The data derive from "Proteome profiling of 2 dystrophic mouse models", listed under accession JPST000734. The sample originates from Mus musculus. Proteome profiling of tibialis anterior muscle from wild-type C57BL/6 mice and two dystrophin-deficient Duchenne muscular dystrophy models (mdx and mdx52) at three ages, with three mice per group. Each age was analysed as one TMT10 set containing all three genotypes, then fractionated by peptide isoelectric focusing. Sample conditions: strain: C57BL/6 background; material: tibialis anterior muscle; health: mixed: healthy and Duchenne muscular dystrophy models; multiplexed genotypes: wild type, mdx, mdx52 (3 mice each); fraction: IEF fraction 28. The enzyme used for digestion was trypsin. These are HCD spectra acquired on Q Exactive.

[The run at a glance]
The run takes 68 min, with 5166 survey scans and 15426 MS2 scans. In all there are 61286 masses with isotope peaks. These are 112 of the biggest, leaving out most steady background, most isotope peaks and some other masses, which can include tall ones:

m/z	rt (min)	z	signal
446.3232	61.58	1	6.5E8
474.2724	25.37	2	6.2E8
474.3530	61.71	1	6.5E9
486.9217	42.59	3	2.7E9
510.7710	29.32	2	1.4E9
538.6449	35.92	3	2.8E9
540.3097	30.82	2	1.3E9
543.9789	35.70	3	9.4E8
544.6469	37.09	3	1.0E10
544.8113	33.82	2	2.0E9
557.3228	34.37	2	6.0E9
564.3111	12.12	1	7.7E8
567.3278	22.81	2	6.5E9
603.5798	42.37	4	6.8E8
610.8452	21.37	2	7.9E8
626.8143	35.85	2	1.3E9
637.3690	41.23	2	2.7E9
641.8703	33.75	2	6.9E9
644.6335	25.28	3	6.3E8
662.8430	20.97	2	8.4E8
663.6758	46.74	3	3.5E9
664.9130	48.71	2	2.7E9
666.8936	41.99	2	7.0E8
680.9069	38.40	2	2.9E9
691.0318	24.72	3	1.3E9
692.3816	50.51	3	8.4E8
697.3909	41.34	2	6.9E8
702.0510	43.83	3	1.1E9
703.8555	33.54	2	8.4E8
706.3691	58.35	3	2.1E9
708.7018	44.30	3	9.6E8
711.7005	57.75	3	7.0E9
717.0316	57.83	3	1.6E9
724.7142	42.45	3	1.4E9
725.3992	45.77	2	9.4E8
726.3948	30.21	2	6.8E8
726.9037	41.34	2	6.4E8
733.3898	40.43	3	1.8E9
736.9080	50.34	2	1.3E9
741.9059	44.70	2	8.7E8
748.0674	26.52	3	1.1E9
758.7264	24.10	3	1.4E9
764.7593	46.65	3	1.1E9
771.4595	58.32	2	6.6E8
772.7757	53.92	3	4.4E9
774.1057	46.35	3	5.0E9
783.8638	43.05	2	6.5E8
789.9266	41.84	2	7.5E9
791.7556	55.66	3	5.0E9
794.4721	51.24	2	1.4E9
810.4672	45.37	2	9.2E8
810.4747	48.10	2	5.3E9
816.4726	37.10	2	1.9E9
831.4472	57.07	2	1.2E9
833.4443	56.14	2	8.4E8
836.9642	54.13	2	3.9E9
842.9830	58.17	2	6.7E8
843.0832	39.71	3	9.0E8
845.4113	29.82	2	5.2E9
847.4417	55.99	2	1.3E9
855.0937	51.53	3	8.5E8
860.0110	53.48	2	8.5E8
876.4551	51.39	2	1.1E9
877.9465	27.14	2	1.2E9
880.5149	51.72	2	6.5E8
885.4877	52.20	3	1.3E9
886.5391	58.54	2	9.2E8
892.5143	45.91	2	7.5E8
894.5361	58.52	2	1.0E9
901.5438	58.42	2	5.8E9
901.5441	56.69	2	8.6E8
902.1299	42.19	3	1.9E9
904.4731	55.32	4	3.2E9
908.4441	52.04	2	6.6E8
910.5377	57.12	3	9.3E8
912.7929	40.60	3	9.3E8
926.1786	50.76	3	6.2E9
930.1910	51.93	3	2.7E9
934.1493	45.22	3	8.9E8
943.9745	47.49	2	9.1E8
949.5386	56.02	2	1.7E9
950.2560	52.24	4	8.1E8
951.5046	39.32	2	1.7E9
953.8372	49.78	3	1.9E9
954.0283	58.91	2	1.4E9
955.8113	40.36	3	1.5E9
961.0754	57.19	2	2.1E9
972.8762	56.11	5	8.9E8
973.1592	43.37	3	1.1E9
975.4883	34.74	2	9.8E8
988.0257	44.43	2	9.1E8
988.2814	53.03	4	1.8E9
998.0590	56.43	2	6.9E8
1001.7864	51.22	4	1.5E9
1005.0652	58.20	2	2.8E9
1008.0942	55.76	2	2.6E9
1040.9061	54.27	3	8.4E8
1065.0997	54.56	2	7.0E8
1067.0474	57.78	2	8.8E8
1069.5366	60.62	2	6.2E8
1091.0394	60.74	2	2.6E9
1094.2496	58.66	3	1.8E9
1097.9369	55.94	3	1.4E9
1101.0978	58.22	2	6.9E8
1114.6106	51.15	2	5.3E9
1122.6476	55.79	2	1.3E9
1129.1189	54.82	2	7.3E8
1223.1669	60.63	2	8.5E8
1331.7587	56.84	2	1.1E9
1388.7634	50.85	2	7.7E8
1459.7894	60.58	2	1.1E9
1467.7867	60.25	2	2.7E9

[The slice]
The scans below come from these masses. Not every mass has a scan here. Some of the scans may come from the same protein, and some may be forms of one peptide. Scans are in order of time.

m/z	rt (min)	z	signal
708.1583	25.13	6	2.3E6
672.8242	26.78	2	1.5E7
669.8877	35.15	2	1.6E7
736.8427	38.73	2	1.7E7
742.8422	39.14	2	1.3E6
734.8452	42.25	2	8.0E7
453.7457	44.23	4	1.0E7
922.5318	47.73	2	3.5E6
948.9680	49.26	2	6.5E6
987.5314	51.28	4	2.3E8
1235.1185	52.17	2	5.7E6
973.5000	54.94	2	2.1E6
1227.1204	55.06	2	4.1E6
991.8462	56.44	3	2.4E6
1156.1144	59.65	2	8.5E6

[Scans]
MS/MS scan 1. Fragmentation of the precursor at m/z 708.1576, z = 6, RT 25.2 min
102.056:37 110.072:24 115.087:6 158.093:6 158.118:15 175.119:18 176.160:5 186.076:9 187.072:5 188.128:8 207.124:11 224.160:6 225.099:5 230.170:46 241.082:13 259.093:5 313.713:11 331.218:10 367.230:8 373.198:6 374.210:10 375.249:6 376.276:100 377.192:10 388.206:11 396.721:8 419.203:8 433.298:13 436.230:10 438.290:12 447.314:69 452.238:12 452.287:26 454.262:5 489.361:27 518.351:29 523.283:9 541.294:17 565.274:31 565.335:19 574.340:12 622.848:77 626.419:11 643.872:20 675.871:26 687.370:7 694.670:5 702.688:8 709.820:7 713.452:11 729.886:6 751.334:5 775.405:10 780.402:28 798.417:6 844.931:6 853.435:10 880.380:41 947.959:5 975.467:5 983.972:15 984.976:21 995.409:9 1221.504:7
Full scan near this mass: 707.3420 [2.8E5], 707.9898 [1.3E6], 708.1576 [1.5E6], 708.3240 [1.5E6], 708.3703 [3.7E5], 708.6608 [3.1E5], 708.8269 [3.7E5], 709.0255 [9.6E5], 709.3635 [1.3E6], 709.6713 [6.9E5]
Fragment annotation:
376.28  y1 +K[+229.1629]
447.31  y2 +A
224.16  y2 2+
518.35  y3 +A
367.23  b1 +[+229.1629]-H
454.26  b2 +S
541.29  b3 +S
775.41  b5 +PH
388.21  b5 2+
452.24  b6 2+ +Q
523.28  b3-H2O
102.06  immonium E
110.07  immonium H
230.17  tag ion
Plausible peptides:
  [+229.1629]-HSSPHQSEDEEEPRDGPLGEDSERYDEEEEAAK[+229.1629] picked at isotope +2 (prob. 90%)
Protein: Glycogen [starch] synthase, muscle (Gys1, Q9Z1E4)

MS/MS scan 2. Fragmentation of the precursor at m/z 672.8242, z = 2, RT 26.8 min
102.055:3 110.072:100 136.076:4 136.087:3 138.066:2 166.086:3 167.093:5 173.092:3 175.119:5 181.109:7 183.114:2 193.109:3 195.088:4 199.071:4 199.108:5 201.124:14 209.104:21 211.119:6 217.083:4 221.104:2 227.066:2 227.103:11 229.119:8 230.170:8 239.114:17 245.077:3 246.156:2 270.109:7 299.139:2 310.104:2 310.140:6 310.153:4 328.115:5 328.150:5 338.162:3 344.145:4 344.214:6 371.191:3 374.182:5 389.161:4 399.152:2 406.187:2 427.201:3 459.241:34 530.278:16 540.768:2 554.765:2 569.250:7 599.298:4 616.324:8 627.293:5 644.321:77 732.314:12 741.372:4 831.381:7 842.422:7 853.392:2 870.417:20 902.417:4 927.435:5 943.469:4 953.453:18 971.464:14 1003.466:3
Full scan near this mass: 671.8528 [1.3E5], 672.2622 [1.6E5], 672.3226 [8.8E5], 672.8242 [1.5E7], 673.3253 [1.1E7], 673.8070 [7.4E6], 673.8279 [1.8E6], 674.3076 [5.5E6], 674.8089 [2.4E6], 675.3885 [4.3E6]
Fragment annotation:
166.09  y1 +F
374.18  y3 +HA
344.21  b1 +[+229.1629]-N
459.24  b2 +D
530.28  b3 +A
644.32  b4 +N
741.37  b5 +P
870.42  b6 +E
971.46  b7 +T
554.77  b8 2+ +H
627.29  b4-NH3
853.39  b6-NH3
953.45  b7-H2O
616.32  a4
842.42  a6
943.47  a7
181.11  HA-CO internal
199.11  PE-CO internal
209.10  HA internal
211.12  TH-CO internal
221.10  TH-H2O internal
227.10  PE internal
239.11  TH internal
310.14  PET-H2O internal
310.15  THA internal
328.15  PET internal
102.06  immonium E
110.07  immonium H
230.17  tag ion
Plausible peptides:
  [+229.1629]-NDANPETHAF (prob. 99%)
Protein: Aconitate hydratase, mitochondrial (Aco2, Q99KI0)

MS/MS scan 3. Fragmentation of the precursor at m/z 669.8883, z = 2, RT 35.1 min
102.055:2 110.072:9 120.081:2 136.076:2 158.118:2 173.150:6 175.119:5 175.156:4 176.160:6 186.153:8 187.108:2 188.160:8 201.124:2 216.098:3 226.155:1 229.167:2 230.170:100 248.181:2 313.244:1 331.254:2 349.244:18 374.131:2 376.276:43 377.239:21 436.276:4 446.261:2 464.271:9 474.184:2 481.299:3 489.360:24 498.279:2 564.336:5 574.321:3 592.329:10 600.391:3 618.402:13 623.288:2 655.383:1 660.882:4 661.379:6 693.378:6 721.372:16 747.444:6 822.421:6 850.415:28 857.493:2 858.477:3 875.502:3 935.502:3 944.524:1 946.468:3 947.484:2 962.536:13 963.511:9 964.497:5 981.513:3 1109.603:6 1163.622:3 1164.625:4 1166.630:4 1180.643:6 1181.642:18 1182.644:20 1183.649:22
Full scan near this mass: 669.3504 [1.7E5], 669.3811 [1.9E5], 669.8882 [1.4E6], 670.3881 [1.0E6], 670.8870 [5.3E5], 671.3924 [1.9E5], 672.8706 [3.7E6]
Fragment annotation:
376.28  y1 +K[+229.1629]
489.36  y2 +I
618.40  y3 +E
747.44  y4 +E
875.50  y5 +Q
962.54  y6 +S
377.24  b1 +[+229.1629]-F
464.27  b2 +S
592.33  b3 +Q
721.37  b4 +E
850.42  b5 +E
600.39  y3-H2O
857.49  y5-H2O
858.48  y5-NH3
944.52  y6-H2O
446.26  b2-H2O
574.32  b3-H2O
946.47  b6-NH3
349.24  a1
436.28  a2
564.34  a3
693.38  a4
822.42  a5
660.88  p-H2O 2+
661.38  p-NH3 2+
216.10  SQ internal
474.18  SQEE internal
102.06  immonium E
120.08  immonium F
230.17  tag ion
Plausible peptides:
  [+229.1629]-FSQEEIK[+229.1629] (prob. 98%)
Protein: Myosin regulatory light chain 11 (Myl11, P97457) (or a close relative)

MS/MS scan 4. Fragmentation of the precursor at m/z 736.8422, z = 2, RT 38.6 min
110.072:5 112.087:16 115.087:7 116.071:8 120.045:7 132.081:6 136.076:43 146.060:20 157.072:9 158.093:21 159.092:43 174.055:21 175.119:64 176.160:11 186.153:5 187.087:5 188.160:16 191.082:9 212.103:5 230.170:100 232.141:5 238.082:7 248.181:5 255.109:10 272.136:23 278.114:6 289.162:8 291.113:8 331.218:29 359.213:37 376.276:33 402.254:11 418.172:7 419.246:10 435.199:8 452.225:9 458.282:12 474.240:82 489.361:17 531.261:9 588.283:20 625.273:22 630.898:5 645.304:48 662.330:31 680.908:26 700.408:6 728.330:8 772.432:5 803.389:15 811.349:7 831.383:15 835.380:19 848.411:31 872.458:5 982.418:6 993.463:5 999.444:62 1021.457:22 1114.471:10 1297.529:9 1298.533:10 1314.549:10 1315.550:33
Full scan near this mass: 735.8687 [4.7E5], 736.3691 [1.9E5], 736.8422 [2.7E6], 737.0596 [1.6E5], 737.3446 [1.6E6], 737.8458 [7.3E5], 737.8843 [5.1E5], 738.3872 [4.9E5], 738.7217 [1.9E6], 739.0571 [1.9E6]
Fragment annotation:
175.12  y1 +R
289.16  y2 +N
452.23  y3 +Y
999.44  y8
1114.47  y9 +D
359.21  b1 +[+229.1629]-E
474.24  b2 +D
531.26  b3 +G
588.28  b4 +G
645.30  b5 +G
831.38  b6 +W
1021.46  b7 +W[+3.9949]
158.09  y1-NH3
272.14  y2-NH3
435.20  y3-NH3
625.27  y4-NH3
811.35  y5-NH3
982.42  y8-NH3
331.22  a1
803.39  a6
993.46  a7
728.33  p-NH3 2+
278.11  YN internal
112.09  immonium R-NH3
136.08  immonium Y
159.09  immonium W
230.17  tag ion
Plausible peptides:
  [+229.1629]-EDGGGWW[+3.9949]YNR (prob. 80%)
  [+229.1629]-EDGGGW[+3.9949]WYNR (prob. 10%)
Localization is not certain.
Protein: Fibrinogen beta chain (Fgb, Q8K0E8)

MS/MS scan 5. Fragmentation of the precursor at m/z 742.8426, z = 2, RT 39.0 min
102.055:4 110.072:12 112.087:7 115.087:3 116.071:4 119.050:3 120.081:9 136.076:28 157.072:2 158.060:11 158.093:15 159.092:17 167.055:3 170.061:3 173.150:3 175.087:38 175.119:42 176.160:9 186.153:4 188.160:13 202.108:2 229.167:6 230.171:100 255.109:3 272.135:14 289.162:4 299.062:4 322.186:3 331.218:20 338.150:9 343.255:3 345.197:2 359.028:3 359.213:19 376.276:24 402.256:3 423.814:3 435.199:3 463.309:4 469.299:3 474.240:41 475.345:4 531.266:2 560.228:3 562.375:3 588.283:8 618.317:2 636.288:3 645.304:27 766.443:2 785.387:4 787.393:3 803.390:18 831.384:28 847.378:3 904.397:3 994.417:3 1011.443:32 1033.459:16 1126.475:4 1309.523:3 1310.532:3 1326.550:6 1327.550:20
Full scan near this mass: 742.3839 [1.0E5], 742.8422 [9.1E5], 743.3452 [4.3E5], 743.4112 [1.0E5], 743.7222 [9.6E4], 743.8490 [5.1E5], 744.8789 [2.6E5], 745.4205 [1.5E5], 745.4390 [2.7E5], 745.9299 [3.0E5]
Fragment annotation:
175.12  y1 +R
289.16  y2 +N
1011.44  y8
1126.48  y9 +D
359.21  b1 +[+229.1629]-E
474.24  b2 +D
531.27  b3 +G
588.28  b4 +G
645.30  b5 +G
831.38  b6 +W
1033.46  b7 +W[+15.9949]
158.09  y1-NH3
272.14  y2-NH3
435.20  y3-NH3
636.29  y4-H2O
994.42  y8-NH3
331.22  a1
803.39  a6
102.06  immonium E
112.09  immonium R-NH3
136.08  immonium Y
159.09  immonium W
230.17  tag ion
Plausible peptides:
  [+229.1629]-EDGGGWW[+15.9949]YNR (prob. 65%)
  [+229.1629]-EDGGGW[+15.9949]WYNR (prob. 10%)
  other (prob. 25%)
Localization is not certain.
Protein: Fibrinogen beta chain (Fgb, Q8K0E8), if the peptide is right

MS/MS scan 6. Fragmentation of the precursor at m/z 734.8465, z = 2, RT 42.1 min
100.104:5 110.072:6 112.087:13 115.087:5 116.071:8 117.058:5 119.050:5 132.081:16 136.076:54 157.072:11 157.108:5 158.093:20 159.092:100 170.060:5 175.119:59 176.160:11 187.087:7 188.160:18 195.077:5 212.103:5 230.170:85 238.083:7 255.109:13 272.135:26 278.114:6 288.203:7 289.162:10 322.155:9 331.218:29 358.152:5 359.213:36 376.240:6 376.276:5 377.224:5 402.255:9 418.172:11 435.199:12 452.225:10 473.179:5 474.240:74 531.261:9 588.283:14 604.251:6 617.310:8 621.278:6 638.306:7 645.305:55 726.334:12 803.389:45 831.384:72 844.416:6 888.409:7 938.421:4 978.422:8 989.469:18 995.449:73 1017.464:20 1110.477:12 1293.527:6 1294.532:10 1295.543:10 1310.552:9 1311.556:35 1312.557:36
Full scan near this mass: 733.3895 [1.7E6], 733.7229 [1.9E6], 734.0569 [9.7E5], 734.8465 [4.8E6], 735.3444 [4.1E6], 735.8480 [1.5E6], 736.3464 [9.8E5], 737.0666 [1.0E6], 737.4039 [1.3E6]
Fragment annotation:
175.12  y1 +R
289.16  y2 +N
452.23  y3 +Y
638.31  y4 +W
938.42  y7 +GGW
995.45  y8 +G
1110.48  y9 +D
359.21  b1 +[+229.1629]-E
474.24  b2 +D
531.26  b3 +G
588.28  b4 +G
645.31  b5 +G
831.38  b6 +W
1017.46  b7 +W
157.11  y1-H2O
158.09  y1-NH3
272.14  y2-NH3
435.20  y3-NH3
621.28  y4-NH3
978.42  y8-NH3
331.22  a1
617.31  a5
803.39  a6
989.47  a7
726.33  p-NH3 2+
278.11  YN internal
358.15  GGGW internal
112.09  immonium R-NH3
136.08  immonium Y
159.09  immonium W
230.17  tag ion
Plausible peptides:
  [+229.1629]-EDGGGWWYNR (prob. 99%)
Protein: Fibrinogen beta chain (Fgb, Q8K0E8)

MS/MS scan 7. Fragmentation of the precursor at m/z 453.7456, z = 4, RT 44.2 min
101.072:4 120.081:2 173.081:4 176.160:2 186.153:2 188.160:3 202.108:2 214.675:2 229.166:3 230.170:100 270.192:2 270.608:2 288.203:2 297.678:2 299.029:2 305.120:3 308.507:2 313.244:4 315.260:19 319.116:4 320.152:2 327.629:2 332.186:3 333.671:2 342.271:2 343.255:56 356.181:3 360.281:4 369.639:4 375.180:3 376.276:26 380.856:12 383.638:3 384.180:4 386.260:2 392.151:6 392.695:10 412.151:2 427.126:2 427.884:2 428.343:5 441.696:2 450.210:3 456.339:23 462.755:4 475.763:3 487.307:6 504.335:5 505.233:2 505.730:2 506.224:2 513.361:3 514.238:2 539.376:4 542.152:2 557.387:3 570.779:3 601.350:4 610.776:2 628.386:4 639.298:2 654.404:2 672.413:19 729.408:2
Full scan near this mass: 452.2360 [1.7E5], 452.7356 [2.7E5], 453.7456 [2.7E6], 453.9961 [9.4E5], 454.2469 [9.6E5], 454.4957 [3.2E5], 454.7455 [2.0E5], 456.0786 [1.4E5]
Fragment annotation:
376.28  y1 +K[+229.1629]
504.34  y2 +Q
450.21  y5 2+ +D[+37.9469]QN
514.24  y6 2+ +Q
570.78  y7 2+ +L
343.26  b1 +[+229.1629]-L
456.34  b2 +I
557.39  b3 +T
672.41  b4 +D
487.31  y2-NH3
601.35  y3-NH3
729.41  y4-NH3
441.70  y5-NH3 2+
505.23  y6-H2O 2+
505.73  y6-NH3 2+
539.38  b3-H2O
654.40  b4-H2O
315.26  a1
428.34  a2
101.07  immonium Q
230.17  tag ion
Plausible peptides:
  [+229.1629]-LITDLQDQNQK[+229.1629] with a calcium ion in place of two protons (+37.947 Da) (unlocalised) (prob. 90%)
Protein: Kinesin-1 heavy chain (Kif5b, Q61768)

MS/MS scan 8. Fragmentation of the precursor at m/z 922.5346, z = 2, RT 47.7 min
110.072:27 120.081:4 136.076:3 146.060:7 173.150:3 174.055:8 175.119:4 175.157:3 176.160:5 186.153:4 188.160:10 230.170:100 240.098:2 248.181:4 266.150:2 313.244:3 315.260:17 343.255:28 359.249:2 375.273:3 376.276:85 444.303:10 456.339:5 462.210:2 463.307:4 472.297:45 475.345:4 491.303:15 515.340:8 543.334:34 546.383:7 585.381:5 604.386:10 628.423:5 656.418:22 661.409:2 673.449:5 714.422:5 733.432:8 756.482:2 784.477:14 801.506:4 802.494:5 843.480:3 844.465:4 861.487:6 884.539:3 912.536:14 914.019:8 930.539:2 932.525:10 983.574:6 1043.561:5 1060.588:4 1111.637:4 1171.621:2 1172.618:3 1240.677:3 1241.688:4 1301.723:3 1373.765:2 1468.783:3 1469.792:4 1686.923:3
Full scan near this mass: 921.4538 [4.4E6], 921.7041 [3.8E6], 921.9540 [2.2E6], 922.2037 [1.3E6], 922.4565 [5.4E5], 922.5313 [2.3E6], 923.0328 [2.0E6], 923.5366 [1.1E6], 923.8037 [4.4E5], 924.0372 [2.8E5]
Fragment annotation:
376.28  y1 +K[+229.1629]
491.30  y2 +D
604.39  y3 +I
733.43  y4 +E
861.49  y5 +Q
932.53  y6 +A
1060.59  y7 +Q
1301.72  y9 +LQ
343.26  b1 +[+229.1629]-L
472.30  b2 +E
543.33  b3 +A
656.42  b4 +L
784.48  b5 +Q
912.54  b6 +Q
983.57  b7 +A
1111.64  b8 +Q
1240.68  b9 +E
1468.78  b11 +ID
359.25  y1-NH3
843.48  y5-H2O
844.47  y5-NH3
1043.56  y7-NH3
1171.62  y8-NH3
315.26  a1
444.30  a2
515.34  a3
628.42  a4
756.48  a5
884.54  a6
914.02  p-NH3 2+
230.17  tag ion
1172.62  y8-NH3 iso1
1241.69  b9 iso1
1469.79  b11 iso1
Plausible peptides:
  [+229.1629]-LEALQQAQEIDK[+229.1629] (prob. 99%)
Protein: Ribosome quality control complex subunit NEMF (Nemf, Q8CCP0)

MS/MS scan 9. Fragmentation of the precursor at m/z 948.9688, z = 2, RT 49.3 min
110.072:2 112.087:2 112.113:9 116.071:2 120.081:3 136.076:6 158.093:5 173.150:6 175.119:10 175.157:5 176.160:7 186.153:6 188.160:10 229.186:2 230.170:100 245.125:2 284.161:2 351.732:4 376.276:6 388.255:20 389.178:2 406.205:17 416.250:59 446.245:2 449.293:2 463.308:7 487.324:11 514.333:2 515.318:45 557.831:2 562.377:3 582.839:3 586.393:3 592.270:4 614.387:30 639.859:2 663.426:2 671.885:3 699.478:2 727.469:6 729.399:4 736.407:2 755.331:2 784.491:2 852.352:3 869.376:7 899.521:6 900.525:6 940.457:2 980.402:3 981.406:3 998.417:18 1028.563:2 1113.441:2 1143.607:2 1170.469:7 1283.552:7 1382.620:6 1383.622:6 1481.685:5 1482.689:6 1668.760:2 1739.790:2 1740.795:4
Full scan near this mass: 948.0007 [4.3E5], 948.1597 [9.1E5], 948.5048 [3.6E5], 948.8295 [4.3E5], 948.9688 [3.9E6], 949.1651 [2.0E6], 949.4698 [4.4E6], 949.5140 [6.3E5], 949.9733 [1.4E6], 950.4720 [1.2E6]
Fragment annotation:
175.12  y1 +R
406.21  y4 +GSS
592.27  y6 +GE
755.33  y7 +Y
869.38  y8 +N
998.42  y9 +E
1113.44  y10 +D
1170.47  y11 +G
1283.55  y12 +I
1382.62  y13 +V
1481.69  y14 +V
416.25  b1 +[+229.1629]-W
515.32  b2 +V
614.39  b3 +V
727.47  b4 +I
784.49  b5 +G
899.52  b6 +D
1028.56  b7 +E
158.09  y1-NH3
245.13  y2-NH3
389.18  y4-NH3
852.35  y8-NH3
980.40  y9-H2O
388.26  a1
487.32  a2
586.39  a3
699.48  a4
940.46  p-NH3 2+
112.09  immonium R-NH3
136.08  immonium Y
230.17  tag ion
900.53  b6 iso1
981.41  y9-H2O iso1
1383.62  y13 iso1
1482.69  y14 iso1
Plausible peptides:
  [+229.1629]-WVVIGDENYGEGSSR (prob. 99%)
Protein: Aconitate hydratase, mitochondrial (Aco2, Q99KI0)

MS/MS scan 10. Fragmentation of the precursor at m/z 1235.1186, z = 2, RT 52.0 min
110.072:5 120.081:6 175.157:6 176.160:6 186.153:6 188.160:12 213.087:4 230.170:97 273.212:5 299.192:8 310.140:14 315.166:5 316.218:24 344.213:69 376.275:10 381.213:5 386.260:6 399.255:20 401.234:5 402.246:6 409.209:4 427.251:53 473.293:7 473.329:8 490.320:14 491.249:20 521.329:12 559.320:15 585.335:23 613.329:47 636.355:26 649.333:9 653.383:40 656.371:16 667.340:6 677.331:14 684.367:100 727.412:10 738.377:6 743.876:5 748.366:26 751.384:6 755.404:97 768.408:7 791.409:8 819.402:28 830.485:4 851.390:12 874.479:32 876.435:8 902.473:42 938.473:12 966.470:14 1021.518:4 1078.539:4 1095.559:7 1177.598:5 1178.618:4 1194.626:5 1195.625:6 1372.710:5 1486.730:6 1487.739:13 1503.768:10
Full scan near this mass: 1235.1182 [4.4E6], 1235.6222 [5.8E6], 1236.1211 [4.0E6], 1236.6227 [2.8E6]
Fragment annotation:
490.32  y2 +K[+229.1629]N
653.38  y3 +Y
768.41  y4 +D
1095.56  y8
1194.63  y9 +V
1503.77  y12 +PPD
344.21  b1 +[+229.1629]-N
491.25  b2 +M[+15.9949]
677.33  b3 +W
748.37  b4 +A
819.40  b5 +A
966.47  b6 +F
473.29  y2-NH3
636.36  y3-NH3
751.38  y4-NH3
1021.52  y7-NH3
1078.54  y8-NH3
1177.60  y9-NH3
1486.73  y12-NH3
743.88  y12-NH3 2+
427.25  b2-CH4SO
613.33  b3-CH4SO
684.37  b4-CH4SO
755.40  b5-CH4SO
902.47  b6-CH4SO
316.22  a1
649.33  a3
791.41  a5
938.47  a6
310.14  PPD internal
409.21  PPDV internal
120.08  immonium F
230.17  tag ion
1195.63  y9 iso1
Plausible peptides:
  [+229.1629]-NM[+15.9949]WAAFPPDVGGNVDYK[+229.1629]N (prob. 98%)
Protein: Myosin regulatory light chain 11 (Myl11, P97457)

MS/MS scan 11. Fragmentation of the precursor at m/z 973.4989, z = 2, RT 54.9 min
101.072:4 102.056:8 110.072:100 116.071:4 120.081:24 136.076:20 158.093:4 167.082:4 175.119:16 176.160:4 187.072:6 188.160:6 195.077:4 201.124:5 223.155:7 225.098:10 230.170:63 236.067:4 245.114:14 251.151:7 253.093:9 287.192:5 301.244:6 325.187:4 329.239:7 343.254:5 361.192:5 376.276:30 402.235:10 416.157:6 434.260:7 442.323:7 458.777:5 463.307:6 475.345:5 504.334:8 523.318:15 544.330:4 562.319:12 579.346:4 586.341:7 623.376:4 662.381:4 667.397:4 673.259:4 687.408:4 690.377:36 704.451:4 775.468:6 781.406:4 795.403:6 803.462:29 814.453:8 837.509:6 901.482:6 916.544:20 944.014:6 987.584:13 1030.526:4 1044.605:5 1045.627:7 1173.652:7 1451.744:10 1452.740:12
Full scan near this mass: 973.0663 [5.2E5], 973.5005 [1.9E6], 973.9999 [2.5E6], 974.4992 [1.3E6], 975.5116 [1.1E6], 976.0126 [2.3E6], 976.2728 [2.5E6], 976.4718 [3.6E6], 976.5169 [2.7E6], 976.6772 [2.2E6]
Fragment annotation:
245.11  y2 +PE
287.19  b1 +[+229.1629]-G
434.26  b2 +F
562.32  b3 +Q
690.38  b4 +Q
803.46  b5 +I
916.54  b6 +L
987.58  b7 +A
1044.61  b8 +G
1173.65  b9 +E
1451.74  b11 +YD
662.38  a4
775.47  a5
187.07  GE internal
223.16  HL-CO internal
225.10  DH-CO internal
251.15  HL internal
253.09  DH internal
416.16  YDH internal
101.07  immonium Q
102.06  immonium E
110.07  immonium H
120.08  immonium F
136.08  immonium Y
230.17  tag ion
1452.74  b11 iso1
Plausible peptides:
  [+229.1629]-GFQQILAGEYDHLPE (prob. 99%)
Protein: ATP synthase F(1) complex catalytic subunit beta, mitochondrial (Atp5f1b, P56480)

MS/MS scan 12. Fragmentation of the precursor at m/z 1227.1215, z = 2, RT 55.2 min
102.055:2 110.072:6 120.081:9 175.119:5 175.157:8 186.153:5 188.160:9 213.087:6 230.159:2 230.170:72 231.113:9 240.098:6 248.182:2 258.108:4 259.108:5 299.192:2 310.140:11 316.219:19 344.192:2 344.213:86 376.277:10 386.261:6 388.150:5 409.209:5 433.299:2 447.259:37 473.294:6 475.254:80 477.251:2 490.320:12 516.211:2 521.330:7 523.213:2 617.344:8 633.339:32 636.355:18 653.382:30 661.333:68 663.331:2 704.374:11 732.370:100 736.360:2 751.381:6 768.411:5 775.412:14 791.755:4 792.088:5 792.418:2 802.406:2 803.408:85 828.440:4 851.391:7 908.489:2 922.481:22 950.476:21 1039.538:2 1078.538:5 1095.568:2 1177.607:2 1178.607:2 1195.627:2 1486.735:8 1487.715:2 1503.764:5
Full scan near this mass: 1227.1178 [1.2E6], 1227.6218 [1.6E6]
Relative to scan 10, this peptide measures about 15.99 Da lighter. Recurring here: that scan's b1, y2, y3, y4, y8 and y12. Moved by the same mass: scan 10's b2 to 475.25, b3 to 661.33, b4 to 732.37, b5 to 803.41, b6 to 950.48.
Fragment annotation:
490.32  y2 +K[+229.1629]N
653.38  y3 +Y
768.41  y4 +D
1095.57  y8
1503.76  y12
344.21  b1 +[+229.1629]-N
475.25  b2 +M
661.33  b3 +W
732.37  b4 +A
803.41  b5 +A
950.48  b6 +F
473.29  y2-NH3
636.36  y3-NH3
751.38  y4-NH3
1078.54  y8-NH3
1177.61  y9-NH3
1486.74  y12-NH3
316.22  a1
447.26  a2
633.34  a3
704.37  a4
775.41  a5
922.48  a6
213.09  PD internal
310.14  PPD internal
409.21  PPDV internal
521.33  YK[+229.1629] internal
120.08  immonium F
230.17  tag ion
1178.61  y9-NH3 iso1
Plausible peptides:
  [+229.1629]-NMWAAFPPDVGGNVDYK[+229.1629]N (prob. 99%)
Protein: Myosin regulatory light chain 11 (Myl11, P97457)

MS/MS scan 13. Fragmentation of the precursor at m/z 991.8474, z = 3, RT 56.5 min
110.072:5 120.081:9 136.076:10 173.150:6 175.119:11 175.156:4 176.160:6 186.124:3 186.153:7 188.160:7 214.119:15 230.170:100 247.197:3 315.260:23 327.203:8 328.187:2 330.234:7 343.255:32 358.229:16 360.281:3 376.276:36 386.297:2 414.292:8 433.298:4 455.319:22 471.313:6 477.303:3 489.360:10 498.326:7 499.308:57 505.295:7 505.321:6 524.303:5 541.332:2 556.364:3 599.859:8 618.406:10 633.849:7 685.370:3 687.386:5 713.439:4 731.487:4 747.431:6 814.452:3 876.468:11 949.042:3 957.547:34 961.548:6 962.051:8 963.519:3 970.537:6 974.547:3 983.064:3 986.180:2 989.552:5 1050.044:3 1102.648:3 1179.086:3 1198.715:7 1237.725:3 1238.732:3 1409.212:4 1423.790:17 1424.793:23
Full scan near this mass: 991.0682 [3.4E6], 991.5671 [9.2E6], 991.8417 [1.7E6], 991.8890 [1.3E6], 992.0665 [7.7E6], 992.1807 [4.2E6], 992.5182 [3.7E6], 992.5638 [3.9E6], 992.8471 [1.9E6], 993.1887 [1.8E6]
Relative to scan 3, the neutral mass is about 1634.76 Da heavier. Shared peaks include that scan's y1, y2 and y3.
Fragment annotation:
376.28  y1 +K[+229.1629]
489.36  y2 +I
618.41  y3 +E
963.52  y6 +SQ[+0.9840]E
633.85  y8 2+ +RF
358.23  b1 +[+229.1629]-Q
505.30  b2 +F
747.43  b4 +LE
876.47  b5 +E
989.55  b6 +L
330.23  a1
477.30  a2
986.18  p-NH3 3+
120.08  immonium F
230.17  tag ion
Plausible peptides:
  [+229.1629]-QFLEELLTTQC[+57.0215]DRFSQ[+0.9840]EEIK[+229.1629] (prob. 90%)
Protein: Myosin regulatory light chain 11 (Myl11, P97457)

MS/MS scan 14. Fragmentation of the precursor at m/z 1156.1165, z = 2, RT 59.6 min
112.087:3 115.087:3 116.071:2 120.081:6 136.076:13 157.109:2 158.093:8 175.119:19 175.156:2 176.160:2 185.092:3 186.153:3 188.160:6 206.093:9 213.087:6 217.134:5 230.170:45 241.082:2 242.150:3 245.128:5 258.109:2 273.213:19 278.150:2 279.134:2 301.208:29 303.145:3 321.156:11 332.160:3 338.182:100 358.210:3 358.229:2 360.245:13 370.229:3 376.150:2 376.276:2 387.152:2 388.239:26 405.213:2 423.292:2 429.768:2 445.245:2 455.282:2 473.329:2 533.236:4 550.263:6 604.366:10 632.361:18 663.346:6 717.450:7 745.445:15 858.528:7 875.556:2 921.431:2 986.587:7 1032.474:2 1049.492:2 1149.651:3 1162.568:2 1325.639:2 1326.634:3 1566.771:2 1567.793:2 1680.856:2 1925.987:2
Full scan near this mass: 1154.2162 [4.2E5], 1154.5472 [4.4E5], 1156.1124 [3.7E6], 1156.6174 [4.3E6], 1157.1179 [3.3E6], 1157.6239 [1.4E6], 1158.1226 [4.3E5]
Fragment annotation:
175.12  y1 +R
338.18  y2 +Y
550.26  y4 +PD
663.35  y5 +I
921.43  y7 +EE
1049.49  y8 +Q
1162.57  y9 +I
1325.64  y10 +Y
1566.77  y12 +LQ
301.21  b1 +[+229.1629]-A
388.24  b2 +S
632.36  b4 +PF
745.45  b5 +L
858.53  b6 +L
986.59  b7 +Q
1149.65  b8 +Y
157.11  y1-H2O
158.09  y1-NH3
321.16  y2-NH3
533.24  y4-NH3
370.23  b2-H2O
273.21  a1
360.25  a2
604.37  a4
717.45  a5
185.09  SP internal
213.09  PD internal
217.13  PF-CO internal
242.15  LQ internal
245.13  PF internal
258.11  QE internal
332.16  SPF internal
358.21  PFL internal
376.15  PDY internal
387.15  QEE internal
405.21  LQY internal
445.25  SPFL internal
112.09  immonium R-NH3
120.08  immonium F
136.08  immonium Y
230.17  tag ion
1326.63  y10 iso1
Plausible peptides:
  [+229.1629]-ASPFLLQYIQEEIPDYR (prob. 99%)
Protein: Phosphoribosyl pyrophosphate synthase-associated protein 2 (Prpsap2, Q8R574)

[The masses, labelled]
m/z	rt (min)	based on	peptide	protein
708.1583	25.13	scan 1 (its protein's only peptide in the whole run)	[+229.1629]-HSSPHQSEDEEEPRDGPLGEDSERYDEEEEAAK[+229.1629] picked at isotope +2	Gys1 (rests on one peptide)
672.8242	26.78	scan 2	[+229.1629]-NDANPETHAF	Aco2
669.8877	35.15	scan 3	[+229.1629]-FSQEEIK[+229.1629]	Myl11 (or a close relative)
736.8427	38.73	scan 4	[+229.1629]-EDGGGWW[+3.9949]YNR (site uncertain)	Fgb
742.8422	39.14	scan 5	[+229.1629]-EDGGGWW[+15.9949]YNR (uncertain)	Fgb, if the peptide is right
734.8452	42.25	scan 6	[+229.1629]-EDGGGWWYNR	Fgb
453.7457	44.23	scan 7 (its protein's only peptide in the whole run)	[+229.1629]-LITDLQDQNQK[+229.1629] + a calcium ion in place of two protons (+37.947 Da) (site open)	Kif5b (rests on one peptide)
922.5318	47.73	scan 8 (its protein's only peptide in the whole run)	[+229.1629]-LEALQQAQEIDK[+229.1629]	Nemf (rests on one peptide)
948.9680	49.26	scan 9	[+229.1629]-WVVIGDENYGEGSSR	Aco2
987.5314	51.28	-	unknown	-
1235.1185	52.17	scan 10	[+229.1629]-NM[+15.9949]WAAFPPDVGGNVDYK[+229.1629]N	Myl11
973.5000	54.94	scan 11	[+229.1629]-GFQQILAGEYDHLPE	Atp5f1b
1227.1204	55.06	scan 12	[+229.1629]-NMWAAFPPDVGGNVDYK[+229.1629]N	Myl11
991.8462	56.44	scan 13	[+229.1629]-QFLEELLTTQC[+57.0215]DRFSQ[+0.9840]EEIK[+229.1629]	Myl11
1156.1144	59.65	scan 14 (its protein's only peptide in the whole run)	[+229.1629]-ASPFLLQYIQEEIPDYR	Prpsap2 (rests on one peptide)

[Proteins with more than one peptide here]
- Scans 2 and 9: 2 peptides of Aconitate hydratase, mitochondrial (Aco2, Q99KI0). These scans cover residues 480-489 and 657-671 of its 780 residues.
- Scans 3, 10, 12 and 13: 3 peptides of Myosin regulatory light chain 11 (Myl11, P97457). These scans cover residues 118-155 of its 169 residues. 1 of the peptides could also come from a close relative.